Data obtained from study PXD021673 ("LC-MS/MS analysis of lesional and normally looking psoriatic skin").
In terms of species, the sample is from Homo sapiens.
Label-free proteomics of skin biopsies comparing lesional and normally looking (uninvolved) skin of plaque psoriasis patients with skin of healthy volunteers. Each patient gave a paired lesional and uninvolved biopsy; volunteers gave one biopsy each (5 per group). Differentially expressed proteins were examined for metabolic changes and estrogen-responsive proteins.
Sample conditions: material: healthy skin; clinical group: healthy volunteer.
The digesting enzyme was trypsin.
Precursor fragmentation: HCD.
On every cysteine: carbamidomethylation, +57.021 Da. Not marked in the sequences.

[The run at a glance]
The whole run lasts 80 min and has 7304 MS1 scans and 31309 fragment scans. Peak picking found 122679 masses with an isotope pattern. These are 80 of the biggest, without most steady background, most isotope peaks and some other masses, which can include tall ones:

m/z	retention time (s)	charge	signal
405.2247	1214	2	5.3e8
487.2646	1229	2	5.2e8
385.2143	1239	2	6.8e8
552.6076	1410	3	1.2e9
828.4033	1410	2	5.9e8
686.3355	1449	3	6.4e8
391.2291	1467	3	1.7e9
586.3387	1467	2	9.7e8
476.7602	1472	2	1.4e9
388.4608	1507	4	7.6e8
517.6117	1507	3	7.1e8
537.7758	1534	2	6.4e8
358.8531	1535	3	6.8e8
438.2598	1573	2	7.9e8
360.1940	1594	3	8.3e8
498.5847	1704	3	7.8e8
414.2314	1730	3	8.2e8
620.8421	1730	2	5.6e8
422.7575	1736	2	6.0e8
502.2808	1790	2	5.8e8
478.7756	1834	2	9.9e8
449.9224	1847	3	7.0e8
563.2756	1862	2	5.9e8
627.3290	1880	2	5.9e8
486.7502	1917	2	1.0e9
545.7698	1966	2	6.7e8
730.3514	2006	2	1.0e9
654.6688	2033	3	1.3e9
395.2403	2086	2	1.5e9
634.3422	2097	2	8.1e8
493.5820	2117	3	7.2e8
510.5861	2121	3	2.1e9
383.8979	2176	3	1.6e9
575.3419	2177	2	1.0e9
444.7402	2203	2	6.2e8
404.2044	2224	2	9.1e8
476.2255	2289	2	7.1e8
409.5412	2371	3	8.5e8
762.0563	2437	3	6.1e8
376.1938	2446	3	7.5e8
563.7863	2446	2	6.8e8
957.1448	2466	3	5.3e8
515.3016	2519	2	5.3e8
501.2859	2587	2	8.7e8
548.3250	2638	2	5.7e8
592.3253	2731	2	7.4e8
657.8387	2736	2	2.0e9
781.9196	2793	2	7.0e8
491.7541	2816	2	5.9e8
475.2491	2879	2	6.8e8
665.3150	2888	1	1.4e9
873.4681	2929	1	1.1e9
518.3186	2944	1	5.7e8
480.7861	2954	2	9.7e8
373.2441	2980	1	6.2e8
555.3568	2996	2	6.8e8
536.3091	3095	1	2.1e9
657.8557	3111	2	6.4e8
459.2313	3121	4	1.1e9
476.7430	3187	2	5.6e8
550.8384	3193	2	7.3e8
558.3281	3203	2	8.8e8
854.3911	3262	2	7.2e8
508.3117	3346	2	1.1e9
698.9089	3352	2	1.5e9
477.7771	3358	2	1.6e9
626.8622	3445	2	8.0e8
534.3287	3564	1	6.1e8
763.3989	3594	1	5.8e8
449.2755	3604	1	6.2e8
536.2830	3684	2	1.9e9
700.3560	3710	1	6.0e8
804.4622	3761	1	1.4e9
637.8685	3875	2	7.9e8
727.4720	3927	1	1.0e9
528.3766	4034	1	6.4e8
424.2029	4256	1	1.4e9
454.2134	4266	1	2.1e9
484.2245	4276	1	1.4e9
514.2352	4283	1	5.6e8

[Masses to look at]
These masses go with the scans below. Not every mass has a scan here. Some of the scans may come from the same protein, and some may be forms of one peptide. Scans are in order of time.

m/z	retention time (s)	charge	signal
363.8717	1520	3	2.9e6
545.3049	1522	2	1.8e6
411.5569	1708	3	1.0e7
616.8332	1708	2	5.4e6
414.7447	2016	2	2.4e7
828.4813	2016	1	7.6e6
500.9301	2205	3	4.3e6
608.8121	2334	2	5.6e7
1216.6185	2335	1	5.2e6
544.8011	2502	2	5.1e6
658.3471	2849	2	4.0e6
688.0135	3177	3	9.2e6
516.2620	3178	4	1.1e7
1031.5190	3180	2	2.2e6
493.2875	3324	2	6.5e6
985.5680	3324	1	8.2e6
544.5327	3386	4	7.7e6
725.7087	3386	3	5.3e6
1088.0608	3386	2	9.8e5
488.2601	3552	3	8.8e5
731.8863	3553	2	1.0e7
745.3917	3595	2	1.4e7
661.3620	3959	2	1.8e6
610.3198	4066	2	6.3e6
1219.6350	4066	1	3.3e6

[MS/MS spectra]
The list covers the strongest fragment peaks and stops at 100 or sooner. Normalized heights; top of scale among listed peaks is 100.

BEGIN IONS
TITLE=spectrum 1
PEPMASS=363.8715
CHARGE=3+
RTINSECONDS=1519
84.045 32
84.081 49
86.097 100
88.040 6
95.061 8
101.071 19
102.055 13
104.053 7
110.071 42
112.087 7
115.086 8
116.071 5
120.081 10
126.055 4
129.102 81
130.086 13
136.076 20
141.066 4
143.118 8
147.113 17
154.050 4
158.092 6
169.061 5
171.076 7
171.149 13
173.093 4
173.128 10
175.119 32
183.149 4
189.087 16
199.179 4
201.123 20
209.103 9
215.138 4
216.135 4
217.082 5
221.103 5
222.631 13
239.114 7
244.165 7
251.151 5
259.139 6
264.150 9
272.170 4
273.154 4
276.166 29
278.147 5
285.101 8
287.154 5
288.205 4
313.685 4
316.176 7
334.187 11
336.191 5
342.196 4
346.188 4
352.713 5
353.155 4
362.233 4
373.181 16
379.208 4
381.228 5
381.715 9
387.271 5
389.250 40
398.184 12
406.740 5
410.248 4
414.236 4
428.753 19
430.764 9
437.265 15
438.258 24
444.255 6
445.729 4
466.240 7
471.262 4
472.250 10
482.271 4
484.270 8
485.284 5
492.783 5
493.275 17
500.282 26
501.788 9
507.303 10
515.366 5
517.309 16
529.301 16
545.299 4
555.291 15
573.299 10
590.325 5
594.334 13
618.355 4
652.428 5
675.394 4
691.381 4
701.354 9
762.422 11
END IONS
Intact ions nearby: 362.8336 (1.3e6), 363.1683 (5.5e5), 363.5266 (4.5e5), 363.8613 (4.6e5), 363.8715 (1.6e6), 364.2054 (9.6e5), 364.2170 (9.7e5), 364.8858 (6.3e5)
Marked peaks:
imm. E-H2O 84.045
imm. L/I 86.097
imm. Q 101.071
imm. E 102.055
imm. R-NH3 112.087
y1-NH3 158.092
y1 175.119
a2 189.087
b2 217.082
y2-NH3 259.139
y2 276.166
b5-H2O^2 278.147
b5^2 287.154
b3 373.181
y3 389.250
y7-NH3^2 428.753
y7^2 437.265
a4 444.255
b4 472.250
int. RVTQ 485.284
y8-H2O^2 492.783
y8-NH3^2 493.275
y4-NH3 500.282
y8^2 501.788
y4 517.309
b5-H2O 555.291
b5 573.299
y5 618.355
b6 701.354
Candidates:
1) SERVTQLTR, 99%
From: Collagen alpha-3(VI) chain (COL6A3, P12111)

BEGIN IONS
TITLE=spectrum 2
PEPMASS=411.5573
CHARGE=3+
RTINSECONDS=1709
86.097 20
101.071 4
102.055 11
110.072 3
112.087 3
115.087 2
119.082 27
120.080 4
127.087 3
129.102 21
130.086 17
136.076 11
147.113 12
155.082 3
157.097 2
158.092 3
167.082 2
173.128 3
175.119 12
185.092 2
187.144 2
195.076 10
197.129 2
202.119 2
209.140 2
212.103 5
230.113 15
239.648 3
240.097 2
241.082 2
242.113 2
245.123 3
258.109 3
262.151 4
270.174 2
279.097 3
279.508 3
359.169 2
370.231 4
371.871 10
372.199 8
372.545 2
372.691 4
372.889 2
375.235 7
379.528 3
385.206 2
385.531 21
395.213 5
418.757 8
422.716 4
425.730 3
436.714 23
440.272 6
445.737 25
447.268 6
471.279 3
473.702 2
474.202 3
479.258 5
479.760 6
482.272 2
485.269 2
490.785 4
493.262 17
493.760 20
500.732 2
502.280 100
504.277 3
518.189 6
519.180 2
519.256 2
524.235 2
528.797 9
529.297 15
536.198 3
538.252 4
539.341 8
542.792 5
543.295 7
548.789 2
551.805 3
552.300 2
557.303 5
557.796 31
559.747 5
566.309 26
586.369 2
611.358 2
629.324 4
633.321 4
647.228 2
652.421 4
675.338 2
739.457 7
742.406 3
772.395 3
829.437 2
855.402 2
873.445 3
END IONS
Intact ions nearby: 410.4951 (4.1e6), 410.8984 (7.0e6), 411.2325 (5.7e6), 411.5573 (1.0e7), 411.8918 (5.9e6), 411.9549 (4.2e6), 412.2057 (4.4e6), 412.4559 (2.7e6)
Marked peaks:
imm. L/I 86.097
imm. Q 101.071
imm. E 102.055
imm. R-NH3 112.087
y1-NH3 158.092
y1 175.119
a2 202.119
b2-H2O 212.103
b2 230.113
y2-NH3 245.123
y2 262.151
y3 375.235
y6^2 395.213
y7^2 445.737
y8^2 502.280
y4 504.277
y9-H2O^2 557.303
y9-NH3^2 557.796
y9^2 566.309
y5 633.321
y6-NH3 772.395
y7-NH3 873.445
Candidates:
1) TQLTREELSR, 99%
From: Collagen alpha-3(VI) chain (COL6A3, P12111)

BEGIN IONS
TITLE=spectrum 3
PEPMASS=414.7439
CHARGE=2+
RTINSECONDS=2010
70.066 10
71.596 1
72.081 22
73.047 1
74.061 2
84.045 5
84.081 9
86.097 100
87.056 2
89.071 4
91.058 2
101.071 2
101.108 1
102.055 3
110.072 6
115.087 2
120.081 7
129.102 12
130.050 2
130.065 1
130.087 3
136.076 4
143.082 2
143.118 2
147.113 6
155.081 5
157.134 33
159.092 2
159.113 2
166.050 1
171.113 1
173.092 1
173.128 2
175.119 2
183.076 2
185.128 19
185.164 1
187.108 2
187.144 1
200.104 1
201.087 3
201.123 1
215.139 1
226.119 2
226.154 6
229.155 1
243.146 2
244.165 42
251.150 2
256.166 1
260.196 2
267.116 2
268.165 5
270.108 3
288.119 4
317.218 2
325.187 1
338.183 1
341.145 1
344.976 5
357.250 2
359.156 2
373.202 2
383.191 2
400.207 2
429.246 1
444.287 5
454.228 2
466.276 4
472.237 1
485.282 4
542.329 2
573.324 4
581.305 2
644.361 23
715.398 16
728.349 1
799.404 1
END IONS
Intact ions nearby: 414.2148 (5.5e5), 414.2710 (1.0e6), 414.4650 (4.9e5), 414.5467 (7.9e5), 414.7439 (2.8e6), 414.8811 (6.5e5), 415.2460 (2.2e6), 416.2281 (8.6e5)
Marked peaks:
imm. P 70.066
imm. E-H2O 84.045
imm. K-NH3 84.081
imm. L/I 86.097
imm. K 101.108
imm. E 102.055
int. AA-CO 115.087
y1-H2O 129.102
y1-NH3 130.087
int. AA 143.082
y1 147.113
a2 157.134
int. AE-CO 173.092
int. SL-CO 173.128
int. AE-H2O 183.076
b2 185.128
int. AE 201.087
int. SL 201.123
y2-H2O 226.154
y2 244.165
b3 256.166
int. AES-H2O 270.108
int. AES 288.119
y3 357.250
int. AAES 359.156
b5-H2O 454.228
b5 472.237
y5 573.324
y6 644.361
y7 715.398
Candidates:
1) LAAESLPK, 99%
From: Collagen alpha-3(VI) chain (COL6A3, P12111)

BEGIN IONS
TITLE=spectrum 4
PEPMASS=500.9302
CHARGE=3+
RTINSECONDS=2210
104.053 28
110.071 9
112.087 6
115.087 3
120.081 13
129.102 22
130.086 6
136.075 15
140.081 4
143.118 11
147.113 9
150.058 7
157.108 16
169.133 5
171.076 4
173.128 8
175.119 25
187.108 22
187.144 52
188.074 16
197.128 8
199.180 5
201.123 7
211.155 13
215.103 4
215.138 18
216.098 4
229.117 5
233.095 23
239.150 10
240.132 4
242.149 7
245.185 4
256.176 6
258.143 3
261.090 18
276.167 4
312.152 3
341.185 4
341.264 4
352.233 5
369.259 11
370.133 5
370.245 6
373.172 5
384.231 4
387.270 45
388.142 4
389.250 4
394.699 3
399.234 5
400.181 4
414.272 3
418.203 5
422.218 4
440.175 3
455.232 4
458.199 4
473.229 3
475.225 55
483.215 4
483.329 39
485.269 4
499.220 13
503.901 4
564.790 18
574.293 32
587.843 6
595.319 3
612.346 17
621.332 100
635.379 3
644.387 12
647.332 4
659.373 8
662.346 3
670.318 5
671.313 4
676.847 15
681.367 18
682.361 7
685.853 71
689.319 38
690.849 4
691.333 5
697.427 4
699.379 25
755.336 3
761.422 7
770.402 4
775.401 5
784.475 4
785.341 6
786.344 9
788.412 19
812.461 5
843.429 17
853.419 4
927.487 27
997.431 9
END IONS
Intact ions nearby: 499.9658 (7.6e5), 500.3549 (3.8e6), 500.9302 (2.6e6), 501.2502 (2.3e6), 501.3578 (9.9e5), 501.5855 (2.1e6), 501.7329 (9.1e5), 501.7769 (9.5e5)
Marked peaks:
imm. R-NH3 112.087
y1-H2O 157.108
y1 175.119
b6-H2O^2 341.185
b3 384.231
int. DVGQ 400.181
y3 418.203
y4-NH3 458.199
y4 475.225
y5 574.293
b5-NH3 595.319
b5 612.346
y6-H2O 671.313
b6-H2O 681.367
y6 689.319
b6 699.379
b7 812.461
b8 927.487
Candidates:
1) QRVVESLDVGQDR, 99%
From: Collagen alpha-3(VI) chain (COL6A3, P12111)

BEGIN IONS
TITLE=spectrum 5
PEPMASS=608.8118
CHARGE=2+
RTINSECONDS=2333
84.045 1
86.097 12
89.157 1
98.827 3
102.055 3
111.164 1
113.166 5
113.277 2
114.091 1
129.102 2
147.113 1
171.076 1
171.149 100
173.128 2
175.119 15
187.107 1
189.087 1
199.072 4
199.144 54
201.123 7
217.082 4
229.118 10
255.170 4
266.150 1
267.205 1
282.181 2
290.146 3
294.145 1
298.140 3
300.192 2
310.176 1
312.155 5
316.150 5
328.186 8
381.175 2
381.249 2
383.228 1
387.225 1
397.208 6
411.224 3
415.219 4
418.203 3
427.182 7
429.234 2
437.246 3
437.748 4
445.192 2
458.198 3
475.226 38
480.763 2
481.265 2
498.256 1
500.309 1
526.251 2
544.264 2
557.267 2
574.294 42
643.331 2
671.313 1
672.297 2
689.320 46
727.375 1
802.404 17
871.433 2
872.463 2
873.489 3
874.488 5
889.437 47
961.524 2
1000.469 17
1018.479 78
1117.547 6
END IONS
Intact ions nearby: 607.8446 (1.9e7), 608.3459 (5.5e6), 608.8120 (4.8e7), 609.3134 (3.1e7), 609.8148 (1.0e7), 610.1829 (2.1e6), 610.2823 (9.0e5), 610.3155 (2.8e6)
Relative to scan 4, the neutral mass is about 284.16 Da lighter. The peaks in common include scan 4's y1, y3, y4, y5 and y6. Moved by the same mass: that scan's b5 to 328.186 (b3 here), b6 to 415.219 (b4 here), b8 to 643.331 (b6 here).
Marked peaks:
imm. E-H2O 84.045
imm. L/I 86.097
imm. E 102.055
a2 171.149
int. SL-CO 173.128
y1 175.119
int. ES-CO 189.087
int. ES-H2O 199.072
b2 199.144
int. SL 201.123
int. ES 217.082
int. VE 229.118
y2 290.146
int. VES-H2O 298.140
a3 300.192
b3-H2O 310.176
int. VES 316.150
b3 328.186
a4 387.225
b4-H2O 397.208
b4 415.219
y3 418.203
int. VESL 429.234
int. ESLD 445.192
y4-NH3 458.198
y4 475.226
y5-NH3 557.267
y5 574.294
b6 643.331
y6-H2O 671.313
y6-NH3 672.297
y6 689.320
y7 802.404
y8-H2O 871.433
y8 889.437
y9-H2O 1000.469
y9 1018.479
y10 1117.547
Candidates:
1) VVESLDVGQDR, 99%
From: Collagen alpha-3(VI) chain (COL6A3, P12111)

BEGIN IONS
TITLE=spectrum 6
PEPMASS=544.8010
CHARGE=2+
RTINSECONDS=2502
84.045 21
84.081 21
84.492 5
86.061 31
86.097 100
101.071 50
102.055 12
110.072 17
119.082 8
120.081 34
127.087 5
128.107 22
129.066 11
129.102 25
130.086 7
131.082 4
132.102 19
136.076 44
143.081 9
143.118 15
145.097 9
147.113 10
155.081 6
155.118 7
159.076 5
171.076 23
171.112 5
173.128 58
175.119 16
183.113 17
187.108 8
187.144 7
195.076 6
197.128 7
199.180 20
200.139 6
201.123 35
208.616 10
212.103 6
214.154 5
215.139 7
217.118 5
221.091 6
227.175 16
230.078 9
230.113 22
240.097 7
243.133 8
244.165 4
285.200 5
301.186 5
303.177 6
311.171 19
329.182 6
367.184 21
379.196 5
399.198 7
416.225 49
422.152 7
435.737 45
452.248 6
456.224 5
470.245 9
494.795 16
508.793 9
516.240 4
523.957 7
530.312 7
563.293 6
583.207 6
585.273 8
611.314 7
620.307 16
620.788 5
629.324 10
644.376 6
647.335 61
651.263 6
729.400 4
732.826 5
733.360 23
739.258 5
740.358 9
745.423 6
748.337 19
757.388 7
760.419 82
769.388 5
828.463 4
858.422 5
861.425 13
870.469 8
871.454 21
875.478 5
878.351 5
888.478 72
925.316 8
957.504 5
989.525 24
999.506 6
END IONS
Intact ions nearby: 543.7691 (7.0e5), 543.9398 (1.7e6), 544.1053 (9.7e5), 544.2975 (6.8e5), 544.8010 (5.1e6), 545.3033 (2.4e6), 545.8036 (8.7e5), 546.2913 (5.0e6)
Marked peaks:
imm. E-H2O 84.045
imm. L/I 86.097
imm. Q 101.071
imm. E 102.055
y1 132.102
a2 173.128
b2-H2O 183.113
int. LT-CO 187.144
int. LT-H2O 197.128
b2 201.123
int. TQ-H2O 212.103
int. LT 215.139
int. TQ 230.113
y2-H2O 243.133
a3 301.186
b3-H2O 311.171
b3 329.182
y7-H2O^2 435.737
b8-H2O^2 470.245
int. TREE 516.240
y5-H2O 629.324
y5 647.335
y6 760.419
b7 828.463
y7-H2O 870.469
y7-NH3 871.454
y7 888.478
b8 957.504
y8 989.525
Candidates:
1) VTQLTREEL, 99%
From: Collagen alpha-3(VI) chain (COL6A3, P12111)

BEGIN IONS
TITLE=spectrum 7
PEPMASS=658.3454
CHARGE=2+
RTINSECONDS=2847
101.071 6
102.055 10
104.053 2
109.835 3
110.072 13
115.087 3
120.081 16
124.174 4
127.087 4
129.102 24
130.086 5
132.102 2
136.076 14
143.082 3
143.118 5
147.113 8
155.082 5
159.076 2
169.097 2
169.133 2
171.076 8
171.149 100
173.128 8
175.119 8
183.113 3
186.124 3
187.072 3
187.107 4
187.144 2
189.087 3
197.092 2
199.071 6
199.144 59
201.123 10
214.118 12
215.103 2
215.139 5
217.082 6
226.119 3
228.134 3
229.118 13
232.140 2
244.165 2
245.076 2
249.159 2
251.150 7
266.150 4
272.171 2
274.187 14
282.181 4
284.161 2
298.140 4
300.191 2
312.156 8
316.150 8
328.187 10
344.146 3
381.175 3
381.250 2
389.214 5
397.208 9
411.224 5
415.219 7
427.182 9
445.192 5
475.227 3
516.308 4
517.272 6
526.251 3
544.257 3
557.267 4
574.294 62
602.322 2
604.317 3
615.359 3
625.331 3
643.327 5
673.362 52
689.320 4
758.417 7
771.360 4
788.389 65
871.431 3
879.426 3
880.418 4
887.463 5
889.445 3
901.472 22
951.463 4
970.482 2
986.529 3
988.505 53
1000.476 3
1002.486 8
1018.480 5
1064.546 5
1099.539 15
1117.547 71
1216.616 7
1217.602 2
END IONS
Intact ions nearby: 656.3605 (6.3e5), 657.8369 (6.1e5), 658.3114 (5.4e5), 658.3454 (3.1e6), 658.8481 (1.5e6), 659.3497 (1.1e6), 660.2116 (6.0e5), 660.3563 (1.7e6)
Compared with scan 5, the neutral mass is about 99.07 Da heavier. Shared peaks include scan 5's b2, b3, b4 and b6. Shifted by that mass: that scan's y1 to 274.187 (y2 here), y2 to 389.214 (y3 here), y3 to 517.272 (y4 here), y4 to 574.294 (y5 here), y5 to 673.362 (y6 here).
Marked peaks:
imm. Q 101.071
imm. E 102.055
a2 171.149
int. SL-CO 173.128
int. SL-H2O 183.113
int. DV-CO 187.107
int. ES-CO 189.087
int. ES-H2O 199.071
b2 199.144
int. SL 201.123
int. DV 215.103
int. ES 217.082
int. VE 229.118
y2 274.187
int. VES-H2O 298.140
a3 300.191
int. VES 316.150
b3 328.187
y3 389.214
b4-H2O 397.208
b4 415.219
int. ESLD 445.192
y4 517.272
y5-NH3 557.267
y5 574.294
b6 643.327
y6 673.362
y7-NH3 771.360
y7 788.389
y8 901.472
y9 988.505
y10-H2O 1099.539
y10 1117.547
y11 1216.616
Candidates:
1) VVESLDVGQDRV, 99%
From: Collagen alpha-3(VI) chain (COL6A3, P12111)

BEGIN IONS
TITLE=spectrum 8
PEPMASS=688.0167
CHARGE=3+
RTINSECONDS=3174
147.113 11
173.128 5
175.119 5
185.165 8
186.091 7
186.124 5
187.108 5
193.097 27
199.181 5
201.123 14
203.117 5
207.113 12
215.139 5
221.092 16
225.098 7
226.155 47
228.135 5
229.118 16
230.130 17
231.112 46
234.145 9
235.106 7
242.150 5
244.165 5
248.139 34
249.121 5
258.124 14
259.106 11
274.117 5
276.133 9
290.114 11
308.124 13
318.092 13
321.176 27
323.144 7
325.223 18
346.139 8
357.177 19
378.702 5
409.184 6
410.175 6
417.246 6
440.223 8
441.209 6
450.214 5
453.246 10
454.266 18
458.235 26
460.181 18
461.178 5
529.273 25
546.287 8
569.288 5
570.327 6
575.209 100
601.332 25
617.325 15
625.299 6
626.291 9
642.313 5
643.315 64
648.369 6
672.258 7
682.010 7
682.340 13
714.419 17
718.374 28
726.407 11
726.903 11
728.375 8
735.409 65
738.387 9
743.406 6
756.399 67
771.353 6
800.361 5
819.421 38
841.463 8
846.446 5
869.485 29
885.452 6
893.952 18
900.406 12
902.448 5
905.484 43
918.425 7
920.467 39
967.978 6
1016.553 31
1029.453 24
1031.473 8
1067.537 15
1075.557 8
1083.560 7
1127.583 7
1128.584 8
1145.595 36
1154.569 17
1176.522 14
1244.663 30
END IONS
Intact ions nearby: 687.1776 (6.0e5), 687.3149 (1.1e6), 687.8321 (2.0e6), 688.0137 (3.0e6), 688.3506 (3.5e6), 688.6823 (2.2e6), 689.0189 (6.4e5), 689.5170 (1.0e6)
Marked peaks:
y1 147.113
int. VE-CO 201.123
int. FS-CO 207.113
int. HS 225.098
int. PK 226.155
int. LN 228.135
int. VE 229.118
y2 234.145
int. FS 235.106
a2 248.139
b2-H2O 258.124
b2-NH3 259.106
b2 276.133
int. SDD 318.092
y3 321.176
int. NAH 323.144
int. PKV 325.223
b3-NH3 346.139
y7^2 378.702
int. NAHS 410.175
y4-H2O 440.223
y4-NH3 441.209
b8-H2O^2 450.214
int. PKVE 454.266
y4 458.235
b4-H2O 460.181
y5 529.273
b5-H2O 575.209
int. PKVEF 601.332
y6-H2O 625.299
y6-NH3 626.291
y6 643.315
b6-H2O 672.258
parent-H2O^3 682.010
parent-NH3^3 682.340
int. PKVEFL 714.419
y13-H2O^2 726.407
y13-H2O^2+i 726.903
y13^2 735.409
y7-H2O 738.387
y7 756.399
b7-H2O 800.361
y8 869.485
y16^2 893.952
b8-NH3 900.406
y9 1016.553
b9-NH3 1029.453
y10-H2O 1127.583
y10-H2O+i 1128.584
y10 1145.595
b10-NH3 1176.522
y11 1244.663
Candidates:
1) QFSDDPKVEFLLNAHSSK, 90%
From: Collagen alpha-3(VI) chain (COL6A3, P12111)

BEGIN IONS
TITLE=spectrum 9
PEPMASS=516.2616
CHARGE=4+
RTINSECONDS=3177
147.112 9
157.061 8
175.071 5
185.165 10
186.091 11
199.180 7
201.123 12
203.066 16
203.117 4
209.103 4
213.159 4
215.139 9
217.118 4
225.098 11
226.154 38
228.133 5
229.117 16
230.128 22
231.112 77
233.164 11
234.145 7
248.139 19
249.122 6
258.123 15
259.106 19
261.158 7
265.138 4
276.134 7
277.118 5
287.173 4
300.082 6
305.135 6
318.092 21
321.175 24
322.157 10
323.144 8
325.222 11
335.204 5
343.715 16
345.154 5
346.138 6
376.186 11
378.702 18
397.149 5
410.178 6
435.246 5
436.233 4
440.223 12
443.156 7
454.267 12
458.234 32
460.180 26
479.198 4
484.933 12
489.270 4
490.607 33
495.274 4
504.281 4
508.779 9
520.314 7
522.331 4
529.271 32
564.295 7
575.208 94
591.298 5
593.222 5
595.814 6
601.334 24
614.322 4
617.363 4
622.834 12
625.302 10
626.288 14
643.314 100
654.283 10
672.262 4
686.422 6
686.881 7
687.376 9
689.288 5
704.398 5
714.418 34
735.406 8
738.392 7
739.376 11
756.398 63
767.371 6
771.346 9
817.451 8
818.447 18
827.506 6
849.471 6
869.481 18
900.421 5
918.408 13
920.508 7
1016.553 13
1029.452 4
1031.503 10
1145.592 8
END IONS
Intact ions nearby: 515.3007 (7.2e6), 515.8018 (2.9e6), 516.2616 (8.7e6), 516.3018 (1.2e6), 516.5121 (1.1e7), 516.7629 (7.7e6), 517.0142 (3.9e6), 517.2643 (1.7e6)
Same neutral mass as scan 8, at another charge and at about the same time. Recurring here: that scan's y5, y6, y7, y7^2, y8, y9, y10 and y13^2.
Marked peaks:
y1 147.112
int. SS-H2O 157.061
int. SS 175.071
int. VE-CO 201.123
int. SD 203.066
int. AH 209.103
y2-NH3 217.118
int. HS 225.098
int. PK 226.154
int. LN 228.133
int. VE 229.117
int. FL-CO 233.164
y2 234.145
a2 248.139
int. EF-CO 249.122
b2-H2O 258.123
b2-NH3 259.106
int. FL 261.158
y5^2 265.138
b2 276.134
int. EF 277.118
int. SDD-H2O 300.082
int. SDD 318.092
y3 321.175
y6^2 322.157
int. NAH 323.144
int. PKV 325.222
b3-H2O 345.154
b3-NH3 346.138
int. VEF 376.186
y7^2 378.702
int. NAHS 410.178
y8^2 435.246
int. LNAH 436.233
y4-H2O 440.223
int. PKVE 454.267
y4 458.234
b4-H2O 460.180
int. VEFL 489.270
y13^3 490.607
int. KVEF 504.281
y9^2 508.779
y5 529.271
y10-H2O^2 564.295
b5-H2O 575.208
b5 593.222
int. PKVEF 601.334
y11-NH3^2 614.322
y11^2 622.834
y6-H2O 625.302
y6-NH3 626.288
y6 643.314
b6-H2O 672.262
y12^2 686.881
int. PKVEFL 714.418
y13^2 735.406
y7-H2O 738.392
y7-NH3 739.376
y7 756.398
y8 869.481
y9 1016.553
b9-NH3 1029.452
y10 1145.592
Candidates:
1) QFSDDPKVEFLLNAHSSK, 99%
From: Collagen alpha-3(VI) chain (COL6A3, P12111)

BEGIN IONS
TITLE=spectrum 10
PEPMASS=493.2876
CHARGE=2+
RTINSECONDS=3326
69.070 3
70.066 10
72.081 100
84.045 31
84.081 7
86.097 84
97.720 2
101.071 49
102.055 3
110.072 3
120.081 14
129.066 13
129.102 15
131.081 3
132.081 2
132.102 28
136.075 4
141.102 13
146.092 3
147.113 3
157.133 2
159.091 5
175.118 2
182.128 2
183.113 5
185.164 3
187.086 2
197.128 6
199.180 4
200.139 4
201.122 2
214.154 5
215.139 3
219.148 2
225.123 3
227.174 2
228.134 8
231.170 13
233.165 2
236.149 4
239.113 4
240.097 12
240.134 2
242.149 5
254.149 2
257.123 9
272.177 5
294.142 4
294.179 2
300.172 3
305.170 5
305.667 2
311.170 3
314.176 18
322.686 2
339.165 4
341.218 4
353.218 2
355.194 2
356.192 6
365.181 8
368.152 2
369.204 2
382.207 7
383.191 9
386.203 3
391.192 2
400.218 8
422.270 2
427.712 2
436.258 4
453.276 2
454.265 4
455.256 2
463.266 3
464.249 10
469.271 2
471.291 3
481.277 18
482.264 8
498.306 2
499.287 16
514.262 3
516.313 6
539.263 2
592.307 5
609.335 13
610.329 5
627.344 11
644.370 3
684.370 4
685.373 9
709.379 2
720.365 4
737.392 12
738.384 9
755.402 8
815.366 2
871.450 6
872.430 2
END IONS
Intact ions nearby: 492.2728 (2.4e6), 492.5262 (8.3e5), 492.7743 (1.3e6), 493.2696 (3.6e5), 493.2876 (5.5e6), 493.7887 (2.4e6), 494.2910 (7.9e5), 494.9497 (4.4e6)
Marked peaks:
imm. V 72.081
imm. Q-NH3 84.045
imm. L/I 86.097
a1 101.071
y1 132.102
int. TV-H2O 183.113
int. VQ-CO 200.139
int. TV 201.122
a2 214.154
b2-NH3 225.123
int. VQ 228.134
y2 231.170
b2 242.149
int. QQ 257.123
y3-H2O 341.218
int. VQQ 356.192
b4-H2O 382.207
b4-NH3 383.191
int. GTVQ 386.203
b4 400.218
a5 471.291
b5-H2O 481.277
b5-NH3 482.264
b5 499.287
b6-H2O 609.335
b6 627.344
b7-H2O 737.392
b7 755.402
Candidates:
1) QLGTVQQVI, 99%
From: Collagen alpha-3(VI) chain (COL6A3, P12111)

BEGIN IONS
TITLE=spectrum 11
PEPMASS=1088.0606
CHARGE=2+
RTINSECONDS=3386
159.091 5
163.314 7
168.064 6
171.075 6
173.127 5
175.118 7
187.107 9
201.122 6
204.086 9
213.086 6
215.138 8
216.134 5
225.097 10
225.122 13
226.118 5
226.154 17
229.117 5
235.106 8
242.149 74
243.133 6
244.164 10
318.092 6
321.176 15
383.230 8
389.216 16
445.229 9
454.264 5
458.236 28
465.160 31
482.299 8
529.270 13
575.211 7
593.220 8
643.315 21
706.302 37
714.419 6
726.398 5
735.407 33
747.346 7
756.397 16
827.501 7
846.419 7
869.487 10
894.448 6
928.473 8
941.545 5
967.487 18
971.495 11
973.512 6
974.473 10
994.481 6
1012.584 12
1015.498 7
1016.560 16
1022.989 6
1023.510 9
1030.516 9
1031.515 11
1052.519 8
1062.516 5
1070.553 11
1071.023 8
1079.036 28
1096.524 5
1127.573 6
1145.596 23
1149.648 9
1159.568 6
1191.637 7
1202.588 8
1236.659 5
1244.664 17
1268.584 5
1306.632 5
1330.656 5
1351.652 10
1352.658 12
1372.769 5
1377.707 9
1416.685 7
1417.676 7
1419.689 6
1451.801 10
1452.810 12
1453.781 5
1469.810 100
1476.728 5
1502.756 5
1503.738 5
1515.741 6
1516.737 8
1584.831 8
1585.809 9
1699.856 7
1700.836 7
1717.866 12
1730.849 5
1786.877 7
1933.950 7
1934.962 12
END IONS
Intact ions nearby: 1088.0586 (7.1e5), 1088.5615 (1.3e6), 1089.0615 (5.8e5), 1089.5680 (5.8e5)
Against scan 8, this peptide measures about 113.08 Da heavier. Shared peaks include that scan's y5, y6, y7, y8, y9, y10, y11 and y13^2. Moved by the same mass: scan 8's b2 to 389.216 (b3 here).
Marked peaks:
int. VE-CO 201.122
int. DP 213.086
y2-H2O 216.134
int. HS 225.097
b2-NH3 225.122
int. PK 226.154
int. VE 229.117
int. FS 235.106
b2 242.149
int. SDD 318.092
y3 321.176
b3 389.216
int. PKVE 454.264
y4 458.236
int. FSDD 465.160
y5 529.270
y6 643.315
b6 706.302
int. PKVEFL 714.419
y13-H2O^2 726.398
y13^2 735.407
y7 756.397
y8 869.487
y17^2 967.487
b17^2 971.495
y9 1016.560
y18-NH3^2 1022.989
b9 1030.516
y18^2 1031.515
parent-H2O^2 1079.036
y10-H2O 1127.573
y10 1145.596
b10 1159.568
y11 1244.664
b11 1306.632
y12 1372.769
b12 1419.689
y13-H2O 1451.801
y13-H2O+i 1452.810
y13 1469.810
y14 1584.831
y15 1699.856
b15-NH3 1700.836
b15 1717.866
y16 1786.877
y17 1933.950
y17+i 1934.962
Candidates:
1) IQFSDDPKVEFLLNAHSSK, 99%
From: Collagen alpha-3(VI) chain (COL6A3, P12111)

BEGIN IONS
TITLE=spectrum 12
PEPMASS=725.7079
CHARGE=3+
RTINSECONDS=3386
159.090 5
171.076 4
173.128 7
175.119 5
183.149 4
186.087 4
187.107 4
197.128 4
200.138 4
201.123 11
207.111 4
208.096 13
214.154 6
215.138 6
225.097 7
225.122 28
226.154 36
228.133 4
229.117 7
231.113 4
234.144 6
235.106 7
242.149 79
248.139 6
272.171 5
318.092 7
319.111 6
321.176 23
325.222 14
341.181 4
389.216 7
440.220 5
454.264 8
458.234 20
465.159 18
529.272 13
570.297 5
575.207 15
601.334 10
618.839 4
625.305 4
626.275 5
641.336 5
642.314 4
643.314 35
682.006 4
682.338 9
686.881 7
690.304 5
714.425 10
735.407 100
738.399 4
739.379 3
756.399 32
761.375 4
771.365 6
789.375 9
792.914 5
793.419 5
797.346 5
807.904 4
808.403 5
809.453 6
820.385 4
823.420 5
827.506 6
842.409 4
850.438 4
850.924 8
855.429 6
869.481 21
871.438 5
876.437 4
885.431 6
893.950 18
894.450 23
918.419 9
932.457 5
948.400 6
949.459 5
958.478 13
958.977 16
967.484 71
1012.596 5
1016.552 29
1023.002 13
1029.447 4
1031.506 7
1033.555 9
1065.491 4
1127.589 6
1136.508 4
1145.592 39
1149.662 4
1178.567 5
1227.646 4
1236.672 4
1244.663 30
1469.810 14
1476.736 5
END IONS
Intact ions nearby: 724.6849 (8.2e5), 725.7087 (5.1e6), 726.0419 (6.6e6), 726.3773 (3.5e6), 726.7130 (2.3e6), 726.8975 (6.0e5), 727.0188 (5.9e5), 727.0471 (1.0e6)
The same neutral mass as scan 11, at another charge and at about the same time. Recurring here: scan 11's y8, y9, y10, y11, y13, y13^2, y17^2 and y18^2.
Marked peaks:
int. NA 186.087
int. LN-CO 200.138
int. VE-CO 201.123
int. FS-CO 207.111
a2 214.154
int. HS 225.097
b2-NH3 225.122
int. PK 226.154
int. LN 228.133
int. VE 229.117
y2 234.144
int. FS 235.106
b2 242.149
int. SDD 318.092
y3 321.176
int. PKV 325.222
int. DPK 341.181
b3 389.216
y4-H2O 440.220
int. PKVE 454.264
y4 458.234
int. FSDD 465.159
y5 529.272
int. PKVEF 601.334
y6-H2O 625.305
y6 643.314
y12^2 686.881
y13^2 735.407
y7-NH3 739.379
y7 756.399
y14^2 792.914
y14^2+i 793.419
y15^2 850.438
b15-NH3^2 850.924
y8 869.481
y16-NH3^2 885.431
y16^2 893.950
y16^2+i 894.450
y17-H2O^2 958.478
y17-NH3^2 958.977
y17^2 967.484
y9 1016.552
y18-NH3^2 1023.002
y18^2 1031.506
y10-H2O 1127.589
y10 1145.592
y11 1244.663
y13 1469.810
Candidates:
1) IQFSDDPKVEFLLNAHSSK, 99%
From: Collagen alpha-3(VI) chain (COL6A3, P12111)

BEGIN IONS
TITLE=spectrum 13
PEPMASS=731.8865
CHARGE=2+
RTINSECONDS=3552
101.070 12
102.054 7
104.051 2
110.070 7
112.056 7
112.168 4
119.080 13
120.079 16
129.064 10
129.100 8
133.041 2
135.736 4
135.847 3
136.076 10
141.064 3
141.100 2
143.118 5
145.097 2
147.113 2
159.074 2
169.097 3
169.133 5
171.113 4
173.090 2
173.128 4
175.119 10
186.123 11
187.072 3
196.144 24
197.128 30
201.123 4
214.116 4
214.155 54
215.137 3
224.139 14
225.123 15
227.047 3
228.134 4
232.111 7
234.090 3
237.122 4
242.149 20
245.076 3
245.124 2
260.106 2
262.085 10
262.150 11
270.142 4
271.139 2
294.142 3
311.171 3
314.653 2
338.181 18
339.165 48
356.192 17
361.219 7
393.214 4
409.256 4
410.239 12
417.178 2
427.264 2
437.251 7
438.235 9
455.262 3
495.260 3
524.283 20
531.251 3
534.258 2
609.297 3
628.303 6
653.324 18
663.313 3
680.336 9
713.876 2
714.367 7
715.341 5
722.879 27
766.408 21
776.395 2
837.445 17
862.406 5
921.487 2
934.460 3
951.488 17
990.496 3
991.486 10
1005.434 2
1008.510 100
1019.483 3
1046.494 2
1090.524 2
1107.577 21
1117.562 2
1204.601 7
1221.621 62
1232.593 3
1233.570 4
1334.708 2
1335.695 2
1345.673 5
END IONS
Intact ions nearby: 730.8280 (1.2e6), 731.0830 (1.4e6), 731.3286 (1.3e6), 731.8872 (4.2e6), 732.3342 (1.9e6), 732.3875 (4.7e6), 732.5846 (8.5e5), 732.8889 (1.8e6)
Marked peaks:
a1 101.070
imm. E 102.054
imm. Y 136.076
y1 175.119
int. NV-CO 186.123
int. NV 214.116
a2 214.155
b2-H2O 224.139
b2-NH3 225.123
int. IN 228.134
b2 242.149
y2-NH3 245.124
y2 262.150
int. NVG 271.139
b3-H2O 338.181
b3-NH3 339.165
b3 356.192
y3 361.219
a4 427.264
b4-H2O 437.251
b4-NH3 438.235
b4 455.262
b5-NH3 495.260
y4 524.283
b6-NH3 609.297
y5 653.324
b7-NH3 680.336
parent-H2O^2 722.879
y6 766.408
y7 837.445
y8-NH3 934.460
y8 951.488
y9-H2O 990.496
y9-NH3 991.486
y9 1008.510
y10 1107.577
y11-NH3 1204.601
y11 1221.621
y12 1334.708
Candidates:
1) QINVGNALEYVSR, 99%
From: Collagen alpha-3(VI) chain (COL6A3, P12111)

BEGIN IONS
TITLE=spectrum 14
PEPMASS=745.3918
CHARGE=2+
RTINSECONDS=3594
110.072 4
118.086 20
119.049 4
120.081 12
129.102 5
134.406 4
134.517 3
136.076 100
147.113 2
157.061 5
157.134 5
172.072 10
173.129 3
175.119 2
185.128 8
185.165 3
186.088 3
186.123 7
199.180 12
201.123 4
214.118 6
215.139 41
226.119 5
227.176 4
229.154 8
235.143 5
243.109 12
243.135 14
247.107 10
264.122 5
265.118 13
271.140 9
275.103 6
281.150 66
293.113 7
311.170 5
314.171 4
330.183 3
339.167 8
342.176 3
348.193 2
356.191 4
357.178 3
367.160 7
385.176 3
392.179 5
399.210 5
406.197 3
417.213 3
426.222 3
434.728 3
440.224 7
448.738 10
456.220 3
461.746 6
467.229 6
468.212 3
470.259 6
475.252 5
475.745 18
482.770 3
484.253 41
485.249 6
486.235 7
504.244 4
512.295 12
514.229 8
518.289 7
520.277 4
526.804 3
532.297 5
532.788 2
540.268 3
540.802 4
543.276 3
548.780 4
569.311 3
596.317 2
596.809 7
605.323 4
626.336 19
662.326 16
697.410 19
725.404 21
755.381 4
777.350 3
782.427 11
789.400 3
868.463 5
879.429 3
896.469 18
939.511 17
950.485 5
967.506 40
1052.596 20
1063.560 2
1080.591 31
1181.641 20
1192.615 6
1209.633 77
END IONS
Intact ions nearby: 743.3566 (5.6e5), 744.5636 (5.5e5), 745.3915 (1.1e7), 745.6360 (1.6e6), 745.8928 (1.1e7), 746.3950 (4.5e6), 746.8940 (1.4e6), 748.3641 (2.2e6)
Marked peaks:
y1 118.086
imm. Y 136.076
int. AL-CO 157.134
int. GN 172.072
int. AL 185.128
int. NA 186.088
int. NV-CO 186.123
int. NV 214.118
int. LE-CO 215.139
int. GNA 243.109
int. LE 243.135
int. EY-CO 265.118
int. NVG 271.140
int. EY-H2O 275.103
y2 281.150
int. EY 293.113
int. ALE 314.171
int. VGNA 342.176
int. QIN 356.191
y3-H2O 392.179
b4 399.210
int. LEY 406.197
b9-NH3^2 440.224
b9^2 448.738
b10-H2O^2 475.252
b10-NH3^2 475.745
b10^2 484.253
b5 512.295
b11^2 540.802
b12-H2O^2 596.317
b12-NH3^2 596.809
b12^2 605.323
b6 626.336
a7 697.410
b7 725.404
b8 782.427
b9 896.469
a10 939.511
b10-NH3 950.485
b10 967.506
a11 1052.596
b11-NH3 1063.560
b11 1080.591
a12 1181.641
b12-NH3 1192.615
b12 1209.633
Candidates:
1) GGRQINVGNALEYV, 99%
From: Collagen alpha-3(VI) chain (COL6A3, P12111)

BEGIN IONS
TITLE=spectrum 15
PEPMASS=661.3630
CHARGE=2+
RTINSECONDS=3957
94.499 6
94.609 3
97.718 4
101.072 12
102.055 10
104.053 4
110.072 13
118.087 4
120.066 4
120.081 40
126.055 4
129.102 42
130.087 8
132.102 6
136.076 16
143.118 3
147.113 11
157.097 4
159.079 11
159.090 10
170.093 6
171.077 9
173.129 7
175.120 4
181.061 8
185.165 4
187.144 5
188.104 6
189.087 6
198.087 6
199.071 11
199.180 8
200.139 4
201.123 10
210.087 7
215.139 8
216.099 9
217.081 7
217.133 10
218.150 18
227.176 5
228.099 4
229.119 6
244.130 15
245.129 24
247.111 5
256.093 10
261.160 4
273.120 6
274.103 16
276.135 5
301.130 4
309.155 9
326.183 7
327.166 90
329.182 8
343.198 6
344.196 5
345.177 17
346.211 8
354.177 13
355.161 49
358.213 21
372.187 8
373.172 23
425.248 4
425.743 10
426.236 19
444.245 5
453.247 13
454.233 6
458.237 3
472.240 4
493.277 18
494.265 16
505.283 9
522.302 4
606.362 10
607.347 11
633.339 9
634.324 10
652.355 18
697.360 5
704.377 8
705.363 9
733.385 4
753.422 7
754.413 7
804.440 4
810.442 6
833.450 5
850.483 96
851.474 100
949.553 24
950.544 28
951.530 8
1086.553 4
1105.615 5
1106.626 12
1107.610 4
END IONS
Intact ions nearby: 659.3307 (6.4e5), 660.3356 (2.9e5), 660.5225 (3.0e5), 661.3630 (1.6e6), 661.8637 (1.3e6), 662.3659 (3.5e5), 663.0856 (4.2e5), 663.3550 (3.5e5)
Marked peaks:
a1 101.072
imm. F 120.081
y1-H2O 129.102
y1-NH3 130.087
y1 147.113
a2 188.104
b2-H2O 198.087
b2-NH3 199.071
y2-H2O 200.139
y2-NH3 201.123
b2 216.099
y2 218.150
int. SGV 244.130
a3 245.129
b3-NH3 256.093
b3 273.120
y3-H2O 329.182
int. SGVV 343.198
a4 344.196
b4-H2O 354.177
b4-NH3 355.161
int. PFI 358.213
b4 372.187
y7^2 426.236
b5-H2O 453.247
b5-NH3 454.233
y4 494.265
int. PFIF 505.283
y5 607.347
int. PFIFQ[Deamidated] 634.324
parent-H2O^2 652.355
b7-H2O 697.360
int. PFIFQ[Deamidated]A 705.363
y6 754.413
b8-H2O 810.442
y7 851.474
y8 950.544
b10-H2O 1086.553
y10 1106.626
Candidates:
1) QSGVVPFIFQ[Deamidated]AK, 65%
From: Collagen alpha-3(VI) chain (COL6A3, P12111), if the peptide is right

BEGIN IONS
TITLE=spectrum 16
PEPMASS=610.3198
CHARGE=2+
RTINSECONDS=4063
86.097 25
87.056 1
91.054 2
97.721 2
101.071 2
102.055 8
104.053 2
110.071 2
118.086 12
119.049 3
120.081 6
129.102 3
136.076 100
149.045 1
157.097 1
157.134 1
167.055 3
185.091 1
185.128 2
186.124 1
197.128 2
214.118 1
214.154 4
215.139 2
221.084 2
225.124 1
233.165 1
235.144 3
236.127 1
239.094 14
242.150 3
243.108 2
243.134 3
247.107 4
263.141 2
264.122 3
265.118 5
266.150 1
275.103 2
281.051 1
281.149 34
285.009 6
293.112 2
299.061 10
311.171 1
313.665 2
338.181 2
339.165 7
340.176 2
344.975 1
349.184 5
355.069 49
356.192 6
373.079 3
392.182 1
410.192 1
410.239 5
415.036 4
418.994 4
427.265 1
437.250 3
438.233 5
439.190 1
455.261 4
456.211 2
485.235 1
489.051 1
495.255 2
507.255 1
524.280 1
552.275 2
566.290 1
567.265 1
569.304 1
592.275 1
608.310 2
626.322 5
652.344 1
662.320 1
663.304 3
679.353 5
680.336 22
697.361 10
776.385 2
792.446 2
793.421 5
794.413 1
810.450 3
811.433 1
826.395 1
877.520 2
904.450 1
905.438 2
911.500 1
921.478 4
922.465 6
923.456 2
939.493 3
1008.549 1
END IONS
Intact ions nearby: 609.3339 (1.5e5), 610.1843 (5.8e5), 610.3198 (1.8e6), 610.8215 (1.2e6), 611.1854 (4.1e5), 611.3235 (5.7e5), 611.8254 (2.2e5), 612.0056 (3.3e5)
Relative to scan 13, this peptide measures about 243.13 Da lighter. The peaks in common include scan 13's b2, b3 and b4. Shifted by that mass: that scan's y3 to 118.086 (y1 here), y4 to 281.149 (y2 here), y5 to 410.192 (y3 here).
Marked peaks:
imm. L/I 86.097
imm. N 87.056
a1 101.071
imm. E 102.055
y1 118.086
int. VG-CO 129.102
imm. Y 136.076
int. VG 157.097
int. AL-CO 157.134
int. AL 185.128
int. NV-CO 186.124
int. NV 214.118
a2 214.154
int. LE-CO 215.139
b2-NH3 225.124
b2 242.150
int. GNA 243.108
int. LE 243.134
int. EY-CO 265.118
int. EY-H2O 275.103
y2 281.149
int. EY 293.112
b3-H2O 338.181
b3-NH3 339.165
b3 356.192
y3-H2O 392.182
y3 410.192
a4 427.265
b4-H2O 437.250
b4-NH3 438.233
b4 455.261
b5-NH3 495.255
b6-H2O 608.310
b6 626.322
b7-H2O 679.353
b7-NH3 680.336
b7 697.361
b8-NH3 793.421
b8 810.450
a9 911.500
b9-H2O 921.478
b9-NH3 922.465
b9 939.493
Candidates:
1) QINVGNALEYV, 99%
From: Collagen alpha-3(VI) chain (COL6A3, P12111)

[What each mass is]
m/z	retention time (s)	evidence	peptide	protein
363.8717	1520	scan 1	SERVTQLTR	COL6A3
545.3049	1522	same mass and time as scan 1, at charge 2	SERVTQLTR	COL6A3
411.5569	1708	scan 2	TQLTREELSR	COL6A3
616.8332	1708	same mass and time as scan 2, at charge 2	TQLTREELSR	COL6A3
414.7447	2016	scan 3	LAAESLPK	COL6A3
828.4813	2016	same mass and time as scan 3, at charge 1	LAAESLPK	COL6A3
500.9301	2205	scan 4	QRVVESLDVGQDR	COL6A3
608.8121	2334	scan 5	VVESLDVGQDR	COL6A3
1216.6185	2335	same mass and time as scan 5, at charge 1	VVESLDVGQDR	COL6A3
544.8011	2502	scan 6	VTQLTREEL	COL6A3
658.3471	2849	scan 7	VVESLDVGQDRV	COL6A3
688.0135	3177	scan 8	QFSDDPKVEFLLNAHSSK	COL6A3
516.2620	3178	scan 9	QFSDDPKVEFLLNAHSSK	COL6A3
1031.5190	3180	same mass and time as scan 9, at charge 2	QFSDDPKVEFLLNAHSSK	COL6A3
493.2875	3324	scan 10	QLGTVQQVI	COL6A3
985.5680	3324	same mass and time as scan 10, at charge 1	QLGTVQQVI	COL6A3
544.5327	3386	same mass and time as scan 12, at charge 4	IQFSDDPKVEFLLNAHSSK	COL6A3
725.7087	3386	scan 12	IQFSDDPKVEFLLNAHSSK	COL6A3
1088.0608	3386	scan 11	IQFSDDPKVEFLLNAHSSK	COL6A3
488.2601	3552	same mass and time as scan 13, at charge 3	QINVGNALEYVSR	COL6A3
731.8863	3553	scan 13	QINVGNALEYVSR	COL6A3
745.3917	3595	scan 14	GGRQINVGNALEYV	COL6A3
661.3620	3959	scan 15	QSGVVPFIFQ[Deamidated]AK (uncertain)	COL6A3, if the peptide is right
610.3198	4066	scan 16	QINVGNALEYV	COL6A3
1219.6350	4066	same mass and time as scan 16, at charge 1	QINVGNALEYV	COL6A3

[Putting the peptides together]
- Scans 1, 2, 3, 4, 5, 6, 7, 8, 9, 10, 11, 12, 13, 14 and 16: 13 peptides of Collagen alpha-3(VI) chain (COL6A3, P12111). These scans cover residues 994-1001, 1052-1065, 1193-1215, 1274-1292 and 1306-1321 of its 3177 residues. Scan 15 may belong here too.